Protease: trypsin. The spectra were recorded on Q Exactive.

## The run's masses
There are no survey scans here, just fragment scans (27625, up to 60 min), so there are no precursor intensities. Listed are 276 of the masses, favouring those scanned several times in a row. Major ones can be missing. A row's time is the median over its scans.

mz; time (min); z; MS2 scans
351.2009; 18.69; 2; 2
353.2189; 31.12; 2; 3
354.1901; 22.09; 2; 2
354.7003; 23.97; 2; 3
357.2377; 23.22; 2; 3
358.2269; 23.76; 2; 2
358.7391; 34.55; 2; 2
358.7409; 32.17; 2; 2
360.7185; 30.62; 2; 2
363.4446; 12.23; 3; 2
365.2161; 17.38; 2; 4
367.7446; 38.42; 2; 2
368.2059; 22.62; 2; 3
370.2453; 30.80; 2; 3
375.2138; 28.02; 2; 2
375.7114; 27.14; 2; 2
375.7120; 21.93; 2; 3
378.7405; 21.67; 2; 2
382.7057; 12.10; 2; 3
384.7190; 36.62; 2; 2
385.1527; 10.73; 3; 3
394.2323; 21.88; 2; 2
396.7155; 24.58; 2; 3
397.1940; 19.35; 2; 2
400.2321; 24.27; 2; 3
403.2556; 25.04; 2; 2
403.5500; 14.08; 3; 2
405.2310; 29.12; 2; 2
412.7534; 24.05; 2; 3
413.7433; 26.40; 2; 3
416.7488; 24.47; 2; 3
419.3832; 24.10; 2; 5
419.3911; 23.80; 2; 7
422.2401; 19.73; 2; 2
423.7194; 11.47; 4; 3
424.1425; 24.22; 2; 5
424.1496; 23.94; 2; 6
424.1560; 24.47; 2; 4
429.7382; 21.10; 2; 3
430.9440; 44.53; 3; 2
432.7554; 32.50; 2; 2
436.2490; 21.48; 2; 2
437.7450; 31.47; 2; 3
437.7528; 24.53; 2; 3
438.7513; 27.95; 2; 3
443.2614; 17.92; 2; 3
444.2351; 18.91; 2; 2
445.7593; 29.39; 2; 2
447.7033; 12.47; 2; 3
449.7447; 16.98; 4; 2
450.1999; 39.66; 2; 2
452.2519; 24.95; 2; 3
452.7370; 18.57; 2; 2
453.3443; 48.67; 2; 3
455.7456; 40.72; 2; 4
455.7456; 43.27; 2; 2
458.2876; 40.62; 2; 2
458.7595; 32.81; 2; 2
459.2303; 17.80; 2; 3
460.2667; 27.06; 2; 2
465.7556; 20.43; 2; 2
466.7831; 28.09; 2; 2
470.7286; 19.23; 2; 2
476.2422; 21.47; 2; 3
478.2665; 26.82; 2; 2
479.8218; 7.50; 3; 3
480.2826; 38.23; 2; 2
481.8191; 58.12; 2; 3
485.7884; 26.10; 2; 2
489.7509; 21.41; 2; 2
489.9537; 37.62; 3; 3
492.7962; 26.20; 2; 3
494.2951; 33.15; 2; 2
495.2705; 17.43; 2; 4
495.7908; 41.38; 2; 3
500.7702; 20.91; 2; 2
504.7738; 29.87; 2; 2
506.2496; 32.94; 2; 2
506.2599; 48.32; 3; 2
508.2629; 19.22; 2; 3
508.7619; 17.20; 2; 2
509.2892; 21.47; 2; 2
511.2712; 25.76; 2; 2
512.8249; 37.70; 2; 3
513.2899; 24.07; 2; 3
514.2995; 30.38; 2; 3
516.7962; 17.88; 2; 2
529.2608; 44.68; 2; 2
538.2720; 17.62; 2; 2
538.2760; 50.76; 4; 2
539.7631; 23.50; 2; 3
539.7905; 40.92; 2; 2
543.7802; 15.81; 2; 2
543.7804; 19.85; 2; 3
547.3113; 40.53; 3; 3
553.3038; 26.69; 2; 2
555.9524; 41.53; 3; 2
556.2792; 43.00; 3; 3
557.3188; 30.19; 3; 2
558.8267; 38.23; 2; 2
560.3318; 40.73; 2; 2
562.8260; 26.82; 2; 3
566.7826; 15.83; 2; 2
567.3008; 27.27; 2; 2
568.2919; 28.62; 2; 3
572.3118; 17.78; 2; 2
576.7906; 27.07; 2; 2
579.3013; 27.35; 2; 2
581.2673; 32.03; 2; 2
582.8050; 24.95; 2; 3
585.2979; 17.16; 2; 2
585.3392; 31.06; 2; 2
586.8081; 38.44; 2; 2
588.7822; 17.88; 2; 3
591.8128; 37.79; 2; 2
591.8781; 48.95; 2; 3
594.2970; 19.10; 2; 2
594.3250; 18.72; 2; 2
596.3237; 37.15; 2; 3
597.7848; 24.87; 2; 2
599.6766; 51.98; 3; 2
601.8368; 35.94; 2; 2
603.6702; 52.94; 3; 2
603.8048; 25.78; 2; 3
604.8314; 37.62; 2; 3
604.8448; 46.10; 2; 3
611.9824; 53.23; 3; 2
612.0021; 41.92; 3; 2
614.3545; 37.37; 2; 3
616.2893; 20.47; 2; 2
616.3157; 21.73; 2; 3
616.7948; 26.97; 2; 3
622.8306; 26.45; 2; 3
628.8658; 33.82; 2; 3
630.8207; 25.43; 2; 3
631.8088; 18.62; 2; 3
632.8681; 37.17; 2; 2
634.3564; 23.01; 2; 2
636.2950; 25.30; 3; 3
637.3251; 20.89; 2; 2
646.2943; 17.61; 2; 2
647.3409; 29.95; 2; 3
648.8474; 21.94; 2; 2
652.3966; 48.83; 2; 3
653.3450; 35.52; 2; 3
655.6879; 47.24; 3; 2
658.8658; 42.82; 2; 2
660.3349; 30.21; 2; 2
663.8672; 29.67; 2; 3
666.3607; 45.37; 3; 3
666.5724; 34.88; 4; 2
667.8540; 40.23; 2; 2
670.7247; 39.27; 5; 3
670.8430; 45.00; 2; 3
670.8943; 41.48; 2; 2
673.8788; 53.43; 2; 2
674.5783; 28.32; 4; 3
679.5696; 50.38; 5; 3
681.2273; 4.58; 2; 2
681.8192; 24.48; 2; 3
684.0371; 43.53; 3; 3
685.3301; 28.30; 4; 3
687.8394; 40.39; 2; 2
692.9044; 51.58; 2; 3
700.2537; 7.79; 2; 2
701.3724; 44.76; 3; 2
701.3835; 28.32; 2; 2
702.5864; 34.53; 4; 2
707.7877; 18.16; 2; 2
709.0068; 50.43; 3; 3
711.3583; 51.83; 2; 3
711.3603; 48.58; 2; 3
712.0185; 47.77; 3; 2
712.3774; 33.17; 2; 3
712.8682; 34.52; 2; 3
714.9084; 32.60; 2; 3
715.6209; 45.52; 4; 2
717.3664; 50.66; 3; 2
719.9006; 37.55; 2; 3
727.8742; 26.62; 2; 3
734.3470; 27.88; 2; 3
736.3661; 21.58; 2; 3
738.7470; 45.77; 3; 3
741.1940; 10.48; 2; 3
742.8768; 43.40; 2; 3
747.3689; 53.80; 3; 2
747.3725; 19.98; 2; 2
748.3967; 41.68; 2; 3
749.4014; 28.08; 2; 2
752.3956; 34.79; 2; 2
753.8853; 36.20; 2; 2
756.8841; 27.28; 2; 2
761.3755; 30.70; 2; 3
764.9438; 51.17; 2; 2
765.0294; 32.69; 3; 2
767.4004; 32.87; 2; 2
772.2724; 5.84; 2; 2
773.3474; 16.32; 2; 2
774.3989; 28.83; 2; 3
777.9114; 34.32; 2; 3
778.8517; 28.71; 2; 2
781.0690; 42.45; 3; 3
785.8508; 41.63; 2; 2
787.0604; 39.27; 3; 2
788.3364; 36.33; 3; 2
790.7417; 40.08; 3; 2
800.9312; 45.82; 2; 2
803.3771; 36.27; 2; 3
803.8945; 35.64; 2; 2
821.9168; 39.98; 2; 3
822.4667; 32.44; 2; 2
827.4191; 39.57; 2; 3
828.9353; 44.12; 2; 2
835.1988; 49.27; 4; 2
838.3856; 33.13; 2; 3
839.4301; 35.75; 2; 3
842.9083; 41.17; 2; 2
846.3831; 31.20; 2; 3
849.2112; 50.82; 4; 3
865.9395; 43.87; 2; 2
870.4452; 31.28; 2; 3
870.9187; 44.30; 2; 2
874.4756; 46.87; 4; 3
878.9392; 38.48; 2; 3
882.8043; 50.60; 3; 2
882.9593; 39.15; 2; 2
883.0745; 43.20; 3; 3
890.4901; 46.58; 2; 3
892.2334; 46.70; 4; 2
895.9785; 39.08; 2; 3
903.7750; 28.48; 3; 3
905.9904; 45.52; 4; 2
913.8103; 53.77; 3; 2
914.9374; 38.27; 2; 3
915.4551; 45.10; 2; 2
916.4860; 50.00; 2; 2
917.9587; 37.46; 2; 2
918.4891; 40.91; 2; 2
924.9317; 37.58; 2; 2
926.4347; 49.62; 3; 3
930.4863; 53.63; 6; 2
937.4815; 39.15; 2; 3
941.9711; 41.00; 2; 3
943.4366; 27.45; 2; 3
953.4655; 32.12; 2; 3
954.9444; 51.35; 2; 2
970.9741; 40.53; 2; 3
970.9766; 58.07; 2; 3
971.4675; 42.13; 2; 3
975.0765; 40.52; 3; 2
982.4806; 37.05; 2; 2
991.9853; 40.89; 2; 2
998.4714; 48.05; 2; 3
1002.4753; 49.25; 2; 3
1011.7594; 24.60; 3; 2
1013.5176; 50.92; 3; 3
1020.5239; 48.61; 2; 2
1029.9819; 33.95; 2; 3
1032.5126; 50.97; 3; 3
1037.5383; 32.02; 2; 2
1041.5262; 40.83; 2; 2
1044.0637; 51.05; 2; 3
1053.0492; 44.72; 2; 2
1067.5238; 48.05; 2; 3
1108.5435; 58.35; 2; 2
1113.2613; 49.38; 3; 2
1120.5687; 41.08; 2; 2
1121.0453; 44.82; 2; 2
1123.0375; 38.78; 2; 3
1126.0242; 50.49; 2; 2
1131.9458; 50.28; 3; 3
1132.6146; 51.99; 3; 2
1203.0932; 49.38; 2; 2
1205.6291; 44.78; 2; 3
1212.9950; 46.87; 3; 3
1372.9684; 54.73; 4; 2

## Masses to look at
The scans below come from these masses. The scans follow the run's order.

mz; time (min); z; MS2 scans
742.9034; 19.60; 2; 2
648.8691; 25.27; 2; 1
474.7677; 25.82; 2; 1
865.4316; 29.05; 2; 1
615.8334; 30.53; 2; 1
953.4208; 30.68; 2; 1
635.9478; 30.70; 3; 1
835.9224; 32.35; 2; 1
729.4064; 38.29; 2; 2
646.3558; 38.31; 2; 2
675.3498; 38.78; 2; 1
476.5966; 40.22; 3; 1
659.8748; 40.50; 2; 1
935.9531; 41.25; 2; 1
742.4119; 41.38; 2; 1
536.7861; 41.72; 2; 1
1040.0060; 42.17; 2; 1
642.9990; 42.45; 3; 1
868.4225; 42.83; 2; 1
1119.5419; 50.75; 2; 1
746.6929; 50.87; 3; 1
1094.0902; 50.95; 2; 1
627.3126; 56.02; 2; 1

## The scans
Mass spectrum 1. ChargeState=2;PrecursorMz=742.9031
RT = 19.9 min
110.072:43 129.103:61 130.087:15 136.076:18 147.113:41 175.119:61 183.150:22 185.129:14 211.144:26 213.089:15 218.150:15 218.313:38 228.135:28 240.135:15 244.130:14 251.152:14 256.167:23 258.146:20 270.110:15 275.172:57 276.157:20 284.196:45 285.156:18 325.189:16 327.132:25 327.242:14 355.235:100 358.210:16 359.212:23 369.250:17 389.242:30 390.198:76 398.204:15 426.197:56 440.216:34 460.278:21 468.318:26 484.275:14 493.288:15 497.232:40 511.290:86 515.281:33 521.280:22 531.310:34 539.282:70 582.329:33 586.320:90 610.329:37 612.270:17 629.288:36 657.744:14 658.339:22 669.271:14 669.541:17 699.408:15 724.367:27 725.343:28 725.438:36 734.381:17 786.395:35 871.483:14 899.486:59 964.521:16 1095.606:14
Fragment matches:
- 147.113: y1
- 218.150: y2
- 275.172: y3
- 390.198: y4
- 586.320: y6
- 699.408: y7
- 964.521: y9
- 521.280: b5
- 658.339: b6
- 786.395: b7
- 899.486: b8
- 1095.606: b10
- 129.103: y1-H2O
- 130.087: y1-NH3
- 258.146: y3-NH3
- 493.288: a5
- 440.216: int. PVN(deam)GA
- 110.072: imm. H
First choice: LGVNHHQIPVN(deam)GAK
Confidence in the match: 95%
Other contenders: n/a

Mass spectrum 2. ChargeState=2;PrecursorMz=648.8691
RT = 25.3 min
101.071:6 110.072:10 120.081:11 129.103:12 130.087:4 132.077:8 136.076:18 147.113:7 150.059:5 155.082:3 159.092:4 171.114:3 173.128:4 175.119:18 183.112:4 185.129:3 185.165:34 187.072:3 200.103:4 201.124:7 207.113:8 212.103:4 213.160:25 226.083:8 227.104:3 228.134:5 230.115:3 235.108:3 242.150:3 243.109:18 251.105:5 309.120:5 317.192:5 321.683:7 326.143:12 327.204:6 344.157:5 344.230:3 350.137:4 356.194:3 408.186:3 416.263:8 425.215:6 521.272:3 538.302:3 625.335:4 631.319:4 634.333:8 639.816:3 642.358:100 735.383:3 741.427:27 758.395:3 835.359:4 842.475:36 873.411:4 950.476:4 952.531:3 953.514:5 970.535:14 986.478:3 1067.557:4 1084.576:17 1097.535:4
Fragment matches:
- 175.119: y1
- 317.192: y3
- 416.263: y4
- 642.358: y6
- 321.683: y6(2+)
- 741.427: y7
- 842.475: y8
- 970.535: y9
- 1084.576: y10
- 213.160: b2
- 327.204: b3
- 625.335: y6-NH3
- 952.531: y9-H2O
- 953.514: y9-NH3
- 1067.557: y10-NH3
- 538.302: b5-H2O
- 185.165: a2
- 171.114: int. VA
- 173.128: int. TV-CO
- 183.112: int. TV-H2O
- 201.124: int. TV
- 212.103: int. QT-H2O
- 227.104: int. PE
- 228.134: int. LN
- 230.115: int. QT
- 242.150: int. VAA
- 243.109: int. NQ
- 344.157: int. NQT
- 356.194: int. LNQ
- 101.071: imm. Q
First choice: VLNQTVPEVAAR
Confidence in the match: 99%
Other contenders: n/a

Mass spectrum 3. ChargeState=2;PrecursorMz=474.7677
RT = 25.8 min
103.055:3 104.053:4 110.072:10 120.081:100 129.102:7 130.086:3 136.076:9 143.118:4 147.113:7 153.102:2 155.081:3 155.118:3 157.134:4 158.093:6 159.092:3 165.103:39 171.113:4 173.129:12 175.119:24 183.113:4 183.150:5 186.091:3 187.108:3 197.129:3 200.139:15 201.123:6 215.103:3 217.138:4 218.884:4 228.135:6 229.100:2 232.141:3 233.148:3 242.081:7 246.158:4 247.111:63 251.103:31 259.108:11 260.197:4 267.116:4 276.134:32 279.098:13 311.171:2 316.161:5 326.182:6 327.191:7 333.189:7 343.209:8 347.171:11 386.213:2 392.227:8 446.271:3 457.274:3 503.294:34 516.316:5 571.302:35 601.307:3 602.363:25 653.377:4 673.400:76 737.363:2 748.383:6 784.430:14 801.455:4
Fragment matches:
- 175.119: y1
- 246.158: y2
- 333.189: y3
- 446.271: y4
- 503.294: y5
- 602.363: y6
- 673.400: y7
- 801.455: y8
- 276.134: b2
- 347.171: b3
- 158.093: y1-NH3
- 316.161: y3-NH3
- 784.430: y8-NH3
- 392.227: y8-H2O(2+)
- 259.108: b2-NH3
- 143.118: int. AV-CO
- 171.113: int. AV
- 173.129: int. LS-CO
- 183.113: int. LS-H2O
- 201.123: int. LS
- 228.135: int. AVG
- 120.081: imm. F
First choice: FQAVGLSAR
Confidence in the match: 99%
Other contenders: n/a

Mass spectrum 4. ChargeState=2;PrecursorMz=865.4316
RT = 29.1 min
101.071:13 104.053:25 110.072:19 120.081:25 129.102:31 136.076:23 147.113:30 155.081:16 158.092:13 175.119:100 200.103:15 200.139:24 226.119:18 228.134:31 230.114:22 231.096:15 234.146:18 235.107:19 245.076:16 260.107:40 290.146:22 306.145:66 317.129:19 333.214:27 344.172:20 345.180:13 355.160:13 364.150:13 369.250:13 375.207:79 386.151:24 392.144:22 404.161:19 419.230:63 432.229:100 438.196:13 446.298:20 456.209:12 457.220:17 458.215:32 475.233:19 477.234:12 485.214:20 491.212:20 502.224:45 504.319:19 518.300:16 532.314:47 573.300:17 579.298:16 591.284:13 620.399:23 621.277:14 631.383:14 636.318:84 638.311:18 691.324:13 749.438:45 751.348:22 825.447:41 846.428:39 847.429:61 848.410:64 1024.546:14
Fragment matches:
- 175.119: y1
- 290.146: y2
- 502.224: y4
- 825.447: y7
- 1024.546: y9
- 200.103: b3
- 158.092: y1-NH3
- 101.071: a2
- 136.076: imm. Y
First choice: AGAQSYQAQPLLPDDR
Confidence in the match: 90%
Other contenders: n/a

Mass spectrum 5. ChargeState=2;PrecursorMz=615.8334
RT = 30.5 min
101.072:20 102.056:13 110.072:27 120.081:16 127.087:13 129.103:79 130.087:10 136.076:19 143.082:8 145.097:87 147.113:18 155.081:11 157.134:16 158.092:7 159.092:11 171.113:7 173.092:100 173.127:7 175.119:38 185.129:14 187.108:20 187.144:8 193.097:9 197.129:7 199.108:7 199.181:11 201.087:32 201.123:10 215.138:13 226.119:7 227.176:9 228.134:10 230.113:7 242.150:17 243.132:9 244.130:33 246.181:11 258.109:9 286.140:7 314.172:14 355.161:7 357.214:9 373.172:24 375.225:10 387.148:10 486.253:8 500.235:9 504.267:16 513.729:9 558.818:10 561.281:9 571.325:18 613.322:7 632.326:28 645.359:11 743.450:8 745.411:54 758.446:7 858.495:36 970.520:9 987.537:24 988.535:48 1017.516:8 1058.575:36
Fragment matches:
- 147.113: y1
- 246.181: y2
- 375.225: y3
- 504.267: y4
- 632.326: y5
- 745.411: y6
- 858.495: y7
- 987.537: y8
- 1058.575: y9
- 173.092: b2
- 244.130: b3
- 373.172: b4
- 486.253: b5
- 129.103: y1-H2O
- 130.087: y1-NH3
- 357.214: y3-H2O
- 155.081: b2-H2O
- 226.119: b3-H2O
- 355.161: b4-H2O
- 145.097: a2
- 143.082: int. AA
- 199.181: int. II-CO
- 201.087: int. AE
- 215.138: int. EI-CO
- 227.176: int. II
- 230.113: int. QE-CO
- 242.150: int. IQ
- 243.132: int. EI
- 258.109: int. QE
- 314.172: int. AEI
- 500.235: int. IQEE
- 101.072: imm. Q
- 102.056: imm. E
First choice: TAAEIIQEEVK
Confidence in the match: 99%
Other contenders: n/a

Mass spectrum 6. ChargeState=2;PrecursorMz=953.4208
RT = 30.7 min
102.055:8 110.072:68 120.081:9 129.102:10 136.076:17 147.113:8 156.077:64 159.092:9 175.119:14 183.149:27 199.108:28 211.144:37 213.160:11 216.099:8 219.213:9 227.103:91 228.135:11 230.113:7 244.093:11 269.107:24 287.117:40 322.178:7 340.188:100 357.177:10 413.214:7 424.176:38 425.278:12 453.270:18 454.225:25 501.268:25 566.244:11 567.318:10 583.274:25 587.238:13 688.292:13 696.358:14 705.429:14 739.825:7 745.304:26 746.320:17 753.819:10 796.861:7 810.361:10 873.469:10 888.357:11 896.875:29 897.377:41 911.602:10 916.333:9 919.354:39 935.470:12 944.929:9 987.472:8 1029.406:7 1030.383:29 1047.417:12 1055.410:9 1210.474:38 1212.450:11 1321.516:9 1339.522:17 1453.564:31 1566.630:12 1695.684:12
Fragment matches:
- 156.077: y1
- 287.117: y2
- 424.176: y3
- 587.238: y4
- 688.292: y5
- 745.304: y6
- 919.354: y7
- 1047.417: y8
- 1210.474: y9
- 1339.522: y10
- 1453.564: y11
- 1566.630: y12
- 1695.684: y13
- 896.875: y14(2+)
- 211.144: b2
- 340.188: b3
- 453.270: b4
- 567.318: b5
- 696.358: b6
- 987.472: b8
- 810.361: b13(2+)
- 269.107: y2-H2O
- 1029.406: y8-H2O
- 1030.383: y8-NH3
- 1321.516: y10-H2O
- 888.357: y14-NH3(2+)
- 322.178: b3-H2O
- 183.149: a2
- 425.278: a4
- 199.108: int. PE-CO
- 216.099: int. NE-CO
- 227.103: int. PE
- 228.135: int. LN
- 244.093: int. NE
- 357.177: int. ELN
- 583.274: int. PELNE
- 102.055: imm. E
- 110.072: imm. H
- 136.076: imm. Y
- 897.377: y14(2+) 13C
First choice: IPELNEYQC(pam)GTYHMH
Confidence in the match: 99%
Other contenders: n/a

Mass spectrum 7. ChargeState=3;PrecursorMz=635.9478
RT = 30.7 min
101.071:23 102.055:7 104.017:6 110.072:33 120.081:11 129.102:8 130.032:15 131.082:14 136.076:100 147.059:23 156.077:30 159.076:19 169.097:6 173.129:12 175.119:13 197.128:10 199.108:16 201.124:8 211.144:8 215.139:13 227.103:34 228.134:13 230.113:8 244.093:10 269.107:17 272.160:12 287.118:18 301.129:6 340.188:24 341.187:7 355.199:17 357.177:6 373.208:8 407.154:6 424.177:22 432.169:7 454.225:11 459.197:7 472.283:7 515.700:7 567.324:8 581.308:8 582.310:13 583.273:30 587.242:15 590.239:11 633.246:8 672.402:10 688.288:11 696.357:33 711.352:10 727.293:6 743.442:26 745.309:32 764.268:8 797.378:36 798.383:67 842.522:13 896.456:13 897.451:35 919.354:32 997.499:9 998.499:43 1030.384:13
The same neutral mass as scan 6, in a different charge state and at about the same time. Recurring here: that scan's b6, y1, y2, y3, y4, y5, y6 and y7.
Fragment matches:
- 156.077: y1
- 287.118: y2
- 424.177: y3
- 587.242: y4
- 688.288: y5
- 745.309: y6
- 919.354: y7
- 727.293: y11(2+)
- 211.144: b2
- 340.188: b3
- 696.357: b6
- 269.107: y2-H2O
- 1030.384: y8-NH3
- 515.700: y8-NH3(2+)
- 357.177: int. ELN
- 407.154: int. NEY
- 432.169: int. YHM
- 459.197: int. GTYH
- 583.273: int. PELNE
- 101.071: imm. Q
- 102.055: imm. E
- 110.072: imm. H
- 136.076: imm. Y
First choice: IPELNEYQC(pam)GTYHMH
Confidence in the match: 99%
Other contenders: n/a

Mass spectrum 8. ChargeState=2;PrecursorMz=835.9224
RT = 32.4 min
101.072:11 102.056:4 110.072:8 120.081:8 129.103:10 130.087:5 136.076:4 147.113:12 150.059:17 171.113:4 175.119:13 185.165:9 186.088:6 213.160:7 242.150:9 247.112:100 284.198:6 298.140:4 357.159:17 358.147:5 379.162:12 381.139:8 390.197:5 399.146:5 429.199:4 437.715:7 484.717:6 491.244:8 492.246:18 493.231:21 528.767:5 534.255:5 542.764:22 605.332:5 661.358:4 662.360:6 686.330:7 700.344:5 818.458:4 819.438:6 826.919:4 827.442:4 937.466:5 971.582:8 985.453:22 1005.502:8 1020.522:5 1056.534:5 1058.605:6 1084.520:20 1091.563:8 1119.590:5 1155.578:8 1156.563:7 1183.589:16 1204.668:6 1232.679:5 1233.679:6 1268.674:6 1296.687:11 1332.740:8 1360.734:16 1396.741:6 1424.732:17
Fragment matches: -
First choice: unassigned

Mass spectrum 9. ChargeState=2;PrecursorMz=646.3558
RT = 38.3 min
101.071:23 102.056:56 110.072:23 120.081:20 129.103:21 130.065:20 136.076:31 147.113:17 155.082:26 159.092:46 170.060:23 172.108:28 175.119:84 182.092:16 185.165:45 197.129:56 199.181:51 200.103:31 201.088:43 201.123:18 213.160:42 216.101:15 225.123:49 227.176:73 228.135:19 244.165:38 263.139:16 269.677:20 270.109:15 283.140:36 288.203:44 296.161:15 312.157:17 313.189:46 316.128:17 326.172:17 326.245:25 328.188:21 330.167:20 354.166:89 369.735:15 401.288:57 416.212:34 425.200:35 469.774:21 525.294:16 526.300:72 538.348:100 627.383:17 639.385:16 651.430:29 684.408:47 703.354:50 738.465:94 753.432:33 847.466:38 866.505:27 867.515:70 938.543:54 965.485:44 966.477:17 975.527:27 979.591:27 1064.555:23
Fragment matches:
- 175.119: y1
- 288.203: y2
- 401.288: y3
- 538.348: y4
- 651.430: y5
- 738.465: y6
- 369.735: y6(2+)
- 938.543: y8
- 469.774: y8(2+)
- 225.123: b2
- 354.166: b3
- 425.200: b4
- 525.294: y9-H2O(2+)
- 197.129: a2
- 326.172: a3
- 312.157: int. ESI-H2O
- 330.167: int. ESI
- 101.071: imm. Q
- 102.056: imm. E
- 110.072: imm. H
First choice: (pyro)-QLEAESIHIIR
Confidence in the match: 99%
Other contenders: n/a
Apparently also in the isolation window: WEQYGPELLR [z=2] - b2 316.128, y5 627.383, y6 684.408, y7 847.466, y8 975.527

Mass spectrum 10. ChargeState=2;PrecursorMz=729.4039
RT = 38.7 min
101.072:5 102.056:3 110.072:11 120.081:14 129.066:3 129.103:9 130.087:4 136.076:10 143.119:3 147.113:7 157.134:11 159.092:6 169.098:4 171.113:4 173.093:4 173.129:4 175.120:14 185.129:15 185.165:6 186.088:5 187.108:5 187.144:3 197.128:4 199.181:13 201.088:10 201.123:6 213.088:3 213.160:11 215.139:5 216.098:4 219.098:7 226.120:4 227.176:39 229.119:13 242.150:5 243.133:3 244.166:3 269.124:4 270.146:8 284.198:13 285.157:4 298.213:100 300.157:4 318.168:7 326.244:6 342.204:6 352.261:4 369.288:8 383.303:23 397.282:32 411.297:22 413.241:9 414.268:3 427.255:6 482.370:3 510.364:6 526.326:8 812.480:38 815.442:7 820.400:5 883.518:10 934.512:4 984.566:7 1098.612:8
Fragment matches:
- 175.120: y1
- 812.480: y7
- 883.518: y8
- 984.566: y9
- 1098.612: y10
- 187.108: b2
- 169.098: b2-H2O
- 270.146: b3-H2O
- 159.092: imm. W
First choice: VSTANTAPGALLWR with an M+1 precursor
Confidence in the match: 90%
Other contenders: n/a

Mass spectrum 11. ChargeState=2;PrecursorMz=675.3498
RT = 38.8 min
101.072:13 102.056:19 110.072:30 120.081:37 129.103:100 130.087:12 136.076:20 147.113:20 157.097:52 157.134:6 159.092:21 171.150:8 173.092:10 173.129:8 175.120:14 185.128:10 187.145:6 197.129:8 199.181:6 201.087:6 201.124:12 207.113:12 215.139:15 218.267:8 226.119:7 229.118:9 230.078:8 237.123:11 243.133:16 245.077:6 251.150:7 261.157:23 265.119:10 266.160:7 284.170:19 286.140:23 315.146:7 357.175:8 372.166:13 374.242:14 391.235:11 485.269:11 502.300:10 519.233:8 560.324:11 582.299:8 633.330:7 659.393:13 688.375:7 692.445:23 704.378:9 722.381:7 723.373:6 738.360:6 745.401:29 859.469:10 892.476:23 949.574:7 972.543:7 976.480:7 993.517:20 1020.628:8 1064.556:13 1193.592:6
Fragment matches:
- 147.113: y1
- 261.157: y2
- 374.242: y3
- 502.300: y4
- 688.375: y5
- 745.401: y6
- 892.476: y7
- 993.517: y8
- 1064.556: y9
- 1193.592: y10
- 157.097: b2
- 286.140: b3
- 357.175: b4
- 130.087: y1-NH3
- 485.269: y4-NH3
- 976.480: y8-NH3
- 129.103: a2
- 173.092: int. AT
- 201.087: int. EA
- 201.124: int. VE-CO
- 229.118: int. VE
- 315.146: int. WQ
- 372.166: int. GWQ
- 519.233: int. FGWQ
- 101.072: imm. Q
- 102.056: imm. E
- 120.081: imm. F
- 159.092: imm. W
First choice: GVEATFGWQINK
Confidence in the match: 99%
Other contenders: n/a

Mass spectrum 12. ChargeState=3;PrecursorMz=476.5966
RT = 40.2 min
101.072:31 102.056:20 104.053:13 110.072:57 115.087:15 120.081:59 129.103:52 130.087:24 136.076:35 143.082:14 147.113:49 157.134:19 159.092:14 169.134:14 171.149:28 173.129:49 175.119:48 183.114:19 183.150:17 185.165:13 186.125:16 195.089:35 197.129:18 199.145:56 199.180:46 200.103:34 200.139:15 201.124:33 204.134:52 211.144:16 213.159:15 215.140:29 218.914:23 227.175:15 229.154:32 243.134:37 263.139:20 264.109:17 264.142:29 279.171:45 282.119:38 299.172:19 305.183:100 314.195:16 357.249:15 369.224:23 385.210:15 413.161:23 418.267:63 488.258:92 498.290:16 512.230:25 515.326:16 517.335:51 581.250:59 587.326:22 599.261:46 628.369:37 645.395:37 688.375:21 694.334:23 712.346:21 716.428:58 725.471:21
Fragment matches:
- 147.113: y1
- 204.134: y2
- 305.183: y3
- 418.267: y4
- 517.335: y5
- 645.395: y6
- 716.428: y7
- 195.089: b2
- 282.119: b3
- 413.161: b4
- 512.230: b5
- 599.261: b6
- 712.346: b7
- 129.103: y1-H2O
- 130.087: y1-NH3
- 186.125: y2-H2O
- 201.124: y4-NH3(2+)
- 628.369: y6-NH3
- 314.195: y6-H2O(2+)
- 264.109: b3-H2O
- 581.250: b6-H2O
- 694.334: b7-H2O
- 185.165: int. VL-CO
- 197.129: int. LT-H2O
- 200.103: int. AQ
- 213.159: int. VL
- 215.140: int. LT
- 299.172: int. AQV
- 101.072: imm. Q
- 104.053: imm. M
- 110.072: imm. H
First choice: GHSMVSLAQVLTGK
Confidence in the match: 99%
Other contenders: n/a

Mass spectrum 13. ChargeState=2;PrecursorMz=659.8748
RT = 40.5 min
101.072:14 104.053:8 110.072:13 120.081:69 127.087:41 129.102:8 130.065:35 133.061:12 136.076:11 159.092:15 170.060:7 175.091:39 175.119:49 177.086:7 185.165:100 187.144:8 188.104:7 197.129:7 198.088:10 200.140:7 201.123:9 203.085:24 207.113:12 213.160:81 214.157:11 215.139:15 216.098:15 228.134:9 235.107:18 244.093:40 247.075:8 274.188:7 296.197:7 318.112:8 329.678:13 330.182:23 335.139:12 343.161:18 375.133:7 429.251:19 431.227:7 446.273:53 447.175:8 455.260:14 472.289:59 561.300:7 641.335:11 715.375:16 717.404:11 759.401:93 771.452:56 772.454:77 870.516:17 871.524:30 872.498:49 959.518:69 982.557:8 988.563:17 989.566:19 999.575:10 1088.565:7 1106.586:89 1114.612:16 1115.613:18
Fragment matches:
- 175.119: y1
- 274.188: y2
- 446.273: y4
- 561.300: y5
- 329.678: y6(2+)
- 759.401: y7
- 959.518: y9
- 1106.586: y10
- 213.160: b2
- 1088.565: y10-H2O
- 429.251: b4-H2O
- 185.165: a2
- 187.144: int. IT-CO
- 197.129: int. IT-H2O
- 201.123: int. SI
- 207.113: int. FS-CO
- 215.139: int. IT
- 235.107: int. FS
- 120.081: imm. F
First choice: LVFSITPDATVR
Confidence in the match: 99%
Other contenders: n/a
Apparently also in the isolation window: AMDQVIWPTVR [z=2] - b2 203.085, b3 318.112, y4 472.289, y6 771.452, y7 870.516

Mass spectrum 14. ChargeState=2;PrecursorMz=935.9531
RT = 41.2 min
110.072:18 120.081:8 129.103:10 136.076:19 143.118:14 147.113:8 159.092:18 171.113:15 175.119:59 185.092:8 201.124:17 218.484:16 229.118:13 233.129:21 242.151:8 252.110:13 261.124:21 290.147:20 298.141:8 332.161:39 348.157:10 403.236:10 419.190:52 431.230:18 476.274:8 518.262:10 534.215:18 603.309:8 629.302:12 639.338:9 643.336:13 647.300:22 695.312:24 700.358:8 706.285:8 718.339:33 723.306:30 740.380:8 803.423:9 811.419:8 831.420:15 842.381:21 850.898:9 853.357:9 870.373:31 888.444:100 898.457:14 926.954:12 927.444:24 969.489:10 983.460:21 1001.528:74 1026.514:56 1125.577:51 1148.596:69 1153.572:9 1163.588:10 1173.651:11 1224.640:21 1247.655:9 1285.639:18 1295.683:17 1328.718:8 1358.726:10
Fragment matches:
- 175.119: y1
- 290.147: y2
- 419.190: y3
- 534.215: y4
- 647.300: y5
- 718.339: y6
- 831.420: y7
- 888.444: y8
- 1001.528: y9
- 1148.596: y10
- 643.336: y11(2+)
- 700.358: y12(2+)
- 850.898: y15(2+)
- 171.113: b2
- 242.151: b3
- 723.306: b7
- 870.373: b8
- 983.460: b9
- 1153.572: b11
- 842.381: y15-NH3(2+)
- 706.285: b7-NH3
- 853.357: b8-NH3
- 143.118: a2
- 695.312: a7
- 926.954: precursor-H2O(2+)
- 927.444: precursor-NH3(2+)
- 252.110: int. NH
- 110.072: imm. H
- 120.081: imm. F
First choice: GLADDNHFIGLAIDEDR
Confidence in the match: 99%
Other contenders: n/a
Apparently also in the isolation window: EVSPYAVVGASATYDLTK [z=2] - y1 147.113, b2 229.118, y4 476.274, y5 639.338, y6 740.380, y7 811.419, y8 898.457, y9 969.489, y10 1026.514, y11 1125.577, y13 1295.683

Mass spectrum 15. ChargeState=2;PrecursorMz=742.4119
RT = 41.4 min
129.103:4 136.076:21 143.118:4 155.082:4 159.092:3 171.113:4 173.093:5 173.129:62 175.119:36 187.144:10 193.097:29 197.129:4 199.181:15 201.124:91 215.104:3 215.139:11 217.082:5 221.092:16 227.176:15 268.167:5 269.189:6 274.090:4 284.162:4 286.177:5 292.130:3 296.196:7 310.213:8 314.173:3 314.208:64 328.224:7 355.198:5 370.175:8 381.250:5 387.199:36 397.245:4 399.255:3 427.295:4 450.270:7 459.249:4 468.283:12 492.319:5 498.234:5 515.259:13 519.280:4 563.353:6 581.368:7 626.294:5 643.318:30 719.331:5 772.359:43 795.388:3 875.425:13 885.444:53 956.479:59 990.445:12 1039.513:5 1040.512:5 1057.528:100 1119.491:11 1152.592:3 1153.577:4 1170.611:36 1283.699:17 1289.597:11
Fragment matches:
- 175.119: y1
- 387.199: y3
- 515.259: y4
- 643.318: y5
- 772.359: y6
- 885.444: y7
- 956.479: y8
- 1057.528: y9
- 1170.611: y10
- 1283.699: y11
- 201.124: b2
- 314.208: b3
- 427.295: b4
- 370.175: y3-NH3
- 498.234: y4-NH3
- 626.294: y5-NH3
- 1039.513: y9-H2O
- 1152.592: y10-H2O
- 1153.577: y10-NH3
- 296.196: b3-H2O
- 581.368: b6-H2O
- 173.129: a2
- 155.082: int. TA-H2O
- 173.093: int. TA
- 187.144: int. LT-CO
- 197.129: int. LT-H2O
- 199.181: int. IL-CO
- 215.139: int. LT
- 227.176: int. IL
- 268.167: int. LTA-H2O
- 286.177: int. LTA
- 310.213: int. LLT-H2O
- 314.173: int. ALE
- 328.224: int. LLT
- 1040.512: y9-H2O 13C
First choice: SILLTALEQQPDR
Confidence in the match: 99%
Other contenders: n/a

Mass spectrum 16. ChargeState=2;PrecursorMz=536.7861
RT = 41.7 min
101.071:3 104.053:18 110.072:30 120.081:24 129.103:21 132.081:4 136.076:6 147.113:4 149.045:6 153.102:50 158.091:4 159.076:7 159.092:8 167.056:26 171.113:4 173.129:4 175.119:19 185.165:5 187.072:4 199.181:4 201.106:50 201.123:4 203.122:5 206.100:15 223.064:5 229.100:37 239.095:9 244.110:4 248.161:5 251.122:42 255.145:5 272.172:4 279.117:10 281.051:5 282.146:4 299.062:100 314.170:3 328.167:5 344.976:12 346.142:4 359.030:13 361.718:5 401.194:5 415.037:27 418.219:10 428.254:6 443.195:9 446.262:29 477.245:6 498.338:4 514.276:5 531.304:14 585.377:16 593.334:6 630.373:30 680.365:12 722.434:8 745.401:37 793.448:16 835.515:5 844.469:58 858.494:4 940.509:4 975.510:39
Fragment matches:
- 175.119: y1
- 418.219: y3
- 531.304: y4
- 630.373: y5
- 745.401: y6
- 844.469: y7
- 975.510: y8
- 229.100: b2
- 328.167: b3
- 443.195: b4
- 158.091: y1-NH3
- 401.194: y3-NH3
- 514.276: y4-NH3
- 201.106: a2
- 314.170: int. VDV
- 346.142: int. MVD
- 104.053: imm. M
- 159.092: imm. W
First choice: PMVDVIGWR
Confidence in the match: 99%
Other contenders: n/a

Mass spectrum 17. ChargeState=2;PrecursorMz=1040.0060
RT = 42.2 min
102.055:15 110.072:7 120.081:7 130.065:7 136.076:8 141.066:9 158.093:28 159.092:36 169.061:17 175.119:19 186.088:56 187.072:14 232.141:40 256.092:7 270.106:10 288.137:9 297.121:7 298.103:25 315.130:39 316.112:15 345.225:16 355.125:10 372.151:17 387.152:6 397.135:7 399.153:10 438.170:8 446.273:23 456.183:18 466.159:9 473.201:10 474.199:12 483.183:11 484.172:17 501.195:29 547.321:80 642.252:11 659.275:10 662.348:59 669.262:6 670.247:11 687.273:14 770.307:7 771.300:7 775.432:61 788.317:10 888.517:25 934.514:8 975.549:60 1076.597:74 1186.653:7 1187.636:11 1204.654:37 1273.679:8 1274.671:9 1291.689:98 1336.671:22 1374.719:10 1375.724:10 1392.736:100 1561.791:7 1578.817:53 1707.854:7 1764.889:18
Fragment matches:
- 175.119: y1
- 232.141: y2
- 345.225: y3
- 446.273: y4
- 547.321: y5
- 662.348: y6
- 775.432: y7
- 888.517: y8
- 975.549: y9
- 1076.597: y10
- 1204.654: y11
- 1291.689: y12
- 1392.736: y13
- 1578.817: y14
- 1707.854: y15
- 1764.889: y16
- 186.088: b2
- 315.130: b3
- 372.151: b4
- 501.195: b5
- 687.273: b6
- 788.317: b7
- 1186.653: y11-H2O
- 1187.636: y11-NH3
- 1273.679: y12-H2O
- 1274.671: y12-NH3
- 1374.719: y13-H2O
- 1561.791: y14-NH3
- 169.061: b2-NH3
- 297.121: b3-H2O
- 298.103: b3-NH3
- 355.125: b4-NH3
- 483.183: b5-H2O
- 484.172: b5-NH3
- 669.262: b6-H2O
- 670.247: b6-NH3
- 770.307: b7-H2O
- 771.300: b7-NH3
- 158.093: a2
- 473.201: a5
- 659.275: a6
- 187.072: int. EG
- 288.137: int. WT
- 316.112: int. EGE
- 387.152: int. AEGE
- 474.199: int. GEWT
- 102.055: imm. E
- 159.092: imm. W
- 1375.724: y13-H2O 13C
First choice: NAEGEWTSQTSIIDTTIGR
Confidence in the match: 99%
Other contenders: n/a

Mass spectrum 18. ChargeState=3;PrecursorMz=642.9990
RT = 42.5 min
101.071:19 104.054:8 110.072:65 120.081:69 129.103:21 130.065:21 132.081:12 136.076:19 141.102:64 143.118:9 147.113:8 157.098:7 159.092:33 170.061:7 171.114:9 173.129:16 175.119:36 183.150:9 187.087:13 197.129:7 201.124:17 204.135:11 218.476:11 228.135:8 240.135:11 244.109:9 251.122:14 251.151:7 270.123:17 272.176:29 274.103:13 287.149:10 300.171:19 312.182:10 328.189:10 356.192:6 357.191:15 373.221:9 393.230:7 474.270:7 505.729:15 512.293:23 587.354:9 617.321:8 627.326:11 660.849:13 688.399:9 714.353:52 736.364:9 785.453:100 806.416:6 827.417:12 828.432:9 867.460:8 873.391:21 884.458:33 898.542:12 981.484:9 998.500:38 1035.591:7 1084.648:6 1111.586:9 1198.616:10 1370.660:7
Fragment matches:
- 175.119: y1
- 312.182: y2
- 512.293: y4
- 627.326: y5
- 714.353: y6
- 884.458: y8
- 998.500: y9
- 1111.586: y10
- 1198.616: y11
- 1370.660: y13
- 736.364: y14(2+)
- 300.171: b2
- 357.191: b3
- 981.484: y9-NH3
- 272.176: a2
- 274.103: int. TGD
- 110.072: imm. H
- 159.092: imm. W
First choice: IWGVTGDSLNGLSDSLHR
Confidence in the match: 90%
Other contenders: n/a
Apparently also in the isolation window: QWFNSVEHLPTLTPTR [z=3] - y3 373.221, y4 474.270, y5 587.354, y6 688.399, y7 785.453, y8 898.542, y9 1035.591

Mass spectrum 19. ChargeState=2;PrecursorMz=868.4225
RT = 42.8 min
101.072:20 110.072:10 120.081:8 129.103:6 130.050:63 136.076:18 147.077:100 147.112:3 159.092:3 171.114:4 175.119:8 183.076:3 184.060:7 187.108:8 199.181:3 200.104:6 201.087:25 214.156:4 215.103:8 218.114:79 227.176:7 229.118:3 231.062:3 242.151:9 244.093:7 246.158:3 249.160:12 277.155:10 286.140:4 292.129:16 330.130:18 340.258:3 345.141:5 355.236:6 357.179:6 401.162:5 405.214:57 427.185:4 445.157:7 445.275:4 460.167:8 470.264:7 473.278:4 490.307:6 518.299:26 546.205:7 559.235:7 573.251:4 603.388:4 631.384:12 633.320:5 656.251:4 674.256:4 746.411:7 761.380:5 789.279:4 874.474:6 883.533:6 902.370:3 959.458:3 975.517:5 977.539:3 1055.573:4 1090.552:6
Fragment matches:
- 147.077: y1
- 218.114: y2
- 277.155: b2
- 405.214: b3
- 518.299: b4
- 631.384: b5
- 746.411: b6
- 874.474: b7
- 975.517: b8
- 1090.552: b9
- 130.050: y1-NH3
- 200.104: y2-H2O
- 201.087: y2-NH3
- 249.160: a2
- 490.307: a4
- 603.388: a5
- 171.114: int. VA
- 187.108: int. DV-CO
- 199.181: int. LL-CO
- 214.156: int. QL-CO
- 215.103: int. DV
- 227.176: int. LL
- 229.118: int. LD
- 231.062: int. DD
- 242.151: int. QL
- 244.093: int. DQ
- 286.140: int. DVA
- 292.129: int. YQ
- 330.130: int. DVD
- 345.141: int. DQT
- 355.236: int. QLL
- 357.179: int. LDQ
- 445.157: int. DVDD
- 460.167: int. DQTD
- 470.264: int. QLLD
- 101.072: imm. Q
- 136.076: imm. Y
First choice: IYQLLDQTDVDDVAQ
Confidence in the match: 99%
Other contenders: n/a

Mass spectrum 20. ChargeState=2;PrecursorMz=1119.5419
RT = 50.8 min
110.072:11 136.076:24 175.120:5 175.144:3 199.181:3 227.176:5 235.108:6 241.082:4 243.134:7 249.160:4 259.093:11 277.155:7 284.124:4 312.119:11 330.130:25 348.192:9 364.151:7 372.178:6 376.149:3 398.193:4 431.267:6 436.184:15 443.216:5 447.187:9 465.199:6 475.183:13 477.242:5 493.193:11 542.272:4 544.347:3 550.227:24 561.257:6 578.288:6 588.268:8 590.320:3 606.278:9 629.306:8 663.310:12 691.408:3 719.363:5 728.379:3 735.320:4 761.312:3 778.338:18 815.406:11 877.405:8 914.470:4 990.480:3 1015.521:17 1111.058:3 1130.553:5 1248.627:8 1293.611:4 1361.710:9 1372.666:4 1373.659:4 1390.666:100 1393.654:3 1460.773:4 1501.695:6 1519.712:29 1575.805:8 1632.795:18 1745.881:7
Fragment matches:
- 175.120: y1
- 542.272: y4
- 629.306: y5
- 728.379: y6
- 815.406: y7
- 914.470: y8
- 1015.521: y9
- 1130.553: y10
- 1293.611: y11
- 1390.666: y12
- 1519.712: y13
- 1632.795: y14
- 1745.881: y15
- 259.093: b2
- 330.130: b3
- 493.193: b4
- 606.278: b5
- 719.363: b6
- 1372.666: y12-H2O
- 1501.695: y13-H2O
- 241.082: b2-H2O
- 312.119: b3-H2O
- 475.183: b4-H2O
- 588.268: b5-H2O
- 465.199: a4
- 578.288: a5
- 199.181: int. LL-CO
- 227.176: int. LL
- 235.108: int. AY
- 243.134: int. LE
- 249.160: int. YL-CO
- 277.155: int. YL
- 348.192: int. AYL
- 364.151: int. EAY
- 376.149: int. PYD
- 136.076: imm. Y
- 1373.659: y12-H2O 13C
First choice: EEAYLLEPYDTVSVSGFYR
Confidence in the match: 99%
Other contenders: n/a

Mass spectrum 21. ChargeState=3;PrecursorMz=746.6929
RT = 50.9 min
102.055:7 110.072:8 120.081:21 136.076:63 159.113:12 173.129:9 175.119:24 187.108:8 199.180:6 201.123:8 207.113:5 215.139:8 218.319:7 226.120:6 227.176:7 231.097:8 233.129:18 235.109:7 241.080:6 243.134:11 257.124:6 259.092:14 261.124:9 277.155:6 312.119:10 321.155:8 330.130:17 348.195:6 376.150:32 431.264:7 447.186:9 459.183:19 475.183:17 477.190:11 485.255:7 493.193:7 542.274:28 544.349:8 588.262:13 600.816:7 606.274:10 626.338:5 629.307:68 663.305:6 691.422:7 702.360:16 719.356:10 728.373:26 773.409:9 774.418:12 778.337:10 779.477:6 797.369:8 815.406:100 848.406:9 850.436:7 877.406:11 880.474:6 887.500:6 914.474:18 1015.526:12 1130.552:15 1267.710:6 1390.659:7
The same neutral mass as scan 20, at another charge and at about the same time. Recurring here: scan 20's y4, y5, y6, y7, y8, y9, y10 and y12.
Fragment matches:
- 175.119: y1
- 485.255: y3
- 542.274: y4
- 629.307: y5
- 728.373: y6
- 815.406: y7
- 914.474: y8
- 1015.526: y9
- 1130.552: y10
- 1390.659: y12
- 259.092: b2
- 330.130: b3
- 493.193: b4
- 606.274: b5
- 719.356: b6
- 848.406: b7
- 321.155: y2-NH3
- 241.080: b2-H2O
- 312.119: b3-H2O
- 475.183: b4-H2O
- 588.262: b5-H2O
- 102.055: a1
- 231.097: a2
- 159.113: int. VS-CO
- 173.129: int. TV-CO
- 187.108: int. VS
- 199.180: int. LL-CO
- 201.123: int. TV
- 207.113: int. AY-CO
- 215.139: int. LE-CO
- 227.176: int. LL
- 233.129: int. PY-CO
- 235.109: int. AY
- 243.134: int. LE
- 261.124: int. PY
- 277.155: int. YL
- 348.195: int. AYL
- 376.150: int. PYD
- 120.081: imm. F
- 136.076: imm. Y
First choice: EEAYLLEPYDTVSVSGFYR
Confidence in the match: 99%
Other contenders: n/a

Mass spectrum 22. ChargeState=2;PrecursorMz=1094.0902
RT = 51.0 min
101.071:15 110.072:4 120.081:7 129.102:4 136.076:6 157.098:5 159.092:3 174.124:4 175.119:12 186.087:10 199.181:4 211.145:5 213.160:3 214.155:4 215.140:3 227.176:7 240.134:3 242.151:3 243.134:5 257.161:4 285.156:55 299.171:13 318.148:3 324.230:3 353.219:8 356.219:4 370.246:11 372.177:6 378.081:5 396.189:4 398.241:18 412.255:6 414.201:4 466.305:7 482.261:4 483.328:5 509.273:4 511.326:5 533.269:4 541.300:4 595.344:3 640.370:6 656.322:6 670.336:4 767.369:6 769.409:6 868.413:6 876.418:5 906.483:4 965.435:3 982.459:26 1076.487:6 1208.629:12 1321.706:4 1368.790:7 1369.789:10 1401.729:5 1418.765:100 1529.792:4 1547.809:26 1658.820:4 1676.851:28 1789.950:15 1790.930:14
Fragment matches:
- 175.119: y1
- 533.269: y5
- 767.369: y7
- 868.413: y8
- 982.459: y9
- 1208.629: y11
- 1321.706: y12
- 1418.765: y13
- 1547.809: y14
- 1676.851: y15
- 1789.950: y16
- 157.098: b2
- 285.156: b3
- 398.241: b4
- 511.326: b5
- 640.370: b6
- 769.409: b7
- 965.435: y9-NH3
- 1401.729: y13-NH3
- 1529.792: y14-H2O
- 129.102: a2
- 257.161: a3
- 370.246: a4
- 483.328: a5
- 186.087: int. GQ
- 199.181: int. IL-CO
- 211.145: int. PL
- 214.155: int. QI-CO
- 215.140: int. LE-CO
- 227.176: int. IL
- 242.151: int. QI
- 243.134: int. LE
- 299.171: int. GQI
- 324.230: int. PLL
- 356.219: int. ILE
- 372.177: int. LEE
- 412.255: int. GQIL
- 101.071: imm. Q
- 120.081: imm. F
First choice: VGQILEEPLLINTSFSAAER
Confidence in the match: 99%
Other contenders: n/a

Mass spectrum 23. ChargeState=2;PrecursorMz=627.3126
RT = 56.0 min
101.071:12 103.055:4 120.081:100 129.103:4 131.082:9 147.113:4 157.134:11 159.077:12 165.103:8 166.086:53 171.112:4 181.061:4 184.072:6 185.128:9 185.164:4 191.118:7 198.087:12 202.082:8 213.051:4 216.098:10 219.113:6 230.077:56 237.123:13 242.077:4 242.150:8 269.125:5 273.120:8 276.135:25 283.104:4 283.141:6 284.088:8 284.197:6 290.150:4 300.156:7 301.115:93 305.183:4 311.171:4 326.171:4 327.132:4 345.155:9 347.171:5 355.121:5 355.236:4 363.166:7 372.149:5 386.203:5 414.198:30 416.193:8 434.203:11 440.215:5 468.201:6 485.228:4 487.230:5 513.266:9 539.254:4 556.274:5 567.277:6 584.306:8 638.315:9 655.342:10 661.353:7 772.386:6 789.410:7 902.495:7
Fragment matches:
- 166.086: y1
- 237.123: y2
- 230.077: b2
- 301.115: b3
- 414.198: b4
- 513.266: b5
- 584.306: b6
- 655.342: b7
- 219.113: y2-H2O
- 434.203: y4-H2O
- 213.051: b2-NH3
- 283.104: b3-H2O
- 284.088: b3-NH3
- 567.277: b6-NH3
- 638.315: b7-NH3
- 202.082: a2
- 273.120: a3
- 386.203: a4
- 131.082: int. SA-CO
- 157.134: int. AL-CO
- 159.077: int. SA
- 171.112: int. VA
- 185.128: int. AL
- 198.087: int. QS-H2O
- 216.098: int. QS
- 242.150: int. VAA
- 276.135: int. FQ
- 284.197: int. ALV
- 290.150: int. AAF
- 300.156: int. DAL
- 345.155: int. FQS-H2O
- 347.171: int. AFQ
- 355.236: int. ALVA
- 363.166: int. FQS
- 101.071: imm. Q
- 120.081: imm. F
First choice: NDALVAAFQSAF
Confidence in the match: 99%
Other contenders: n/a

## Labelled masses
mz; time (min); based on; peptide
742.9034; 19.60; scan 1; LGVNHHQIPVN(deam)GAK
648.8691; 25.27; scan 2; VLNQTVPEVAAR
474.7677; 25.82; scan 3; FQAVGLSAR
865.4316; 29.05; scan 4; AGAQSYQAQPLLPDDR
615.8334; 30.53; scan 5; TAAEIIQEEVK
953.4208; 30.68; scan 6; IPELNEYQC(pam)GTYHMH
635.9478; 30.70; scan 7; IPELNEYQC(pam)GTYHMH
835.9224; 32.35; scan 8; not assigned
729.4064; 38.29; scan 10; VSTANTAPGALLWR with an M+1 precursor
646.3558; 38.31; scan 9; (pyro)-QLEAESIHIIR
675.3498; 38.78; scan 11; GVEATFGWQINK
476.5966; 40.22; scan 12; GHSMVSLAQVLTGK
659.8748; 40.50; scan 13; LVFSITPDATVR
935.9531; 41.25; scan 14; GLADDNHFIGLAIDEDR
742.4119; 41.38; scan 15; SILLTALEQQPDR
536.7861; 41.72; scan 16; PMVDVIGWR
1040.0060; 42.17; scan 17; NAEGEWTSQTSIIDTTIGR
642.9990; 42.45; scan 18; IWGVTGDSLNGLSDSLHR
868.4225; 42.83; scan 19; IYQLLDQTDVDDVAQ
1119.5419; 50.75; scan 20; EEAYLLEPYDTVSVSGFYR
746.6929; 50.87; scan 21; EEAYLLEPYDTVSVSGFYR
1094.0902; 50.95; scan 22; VGQILEEPLLINTSFSAAER
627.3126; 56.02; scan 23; NDALVAAFQSAF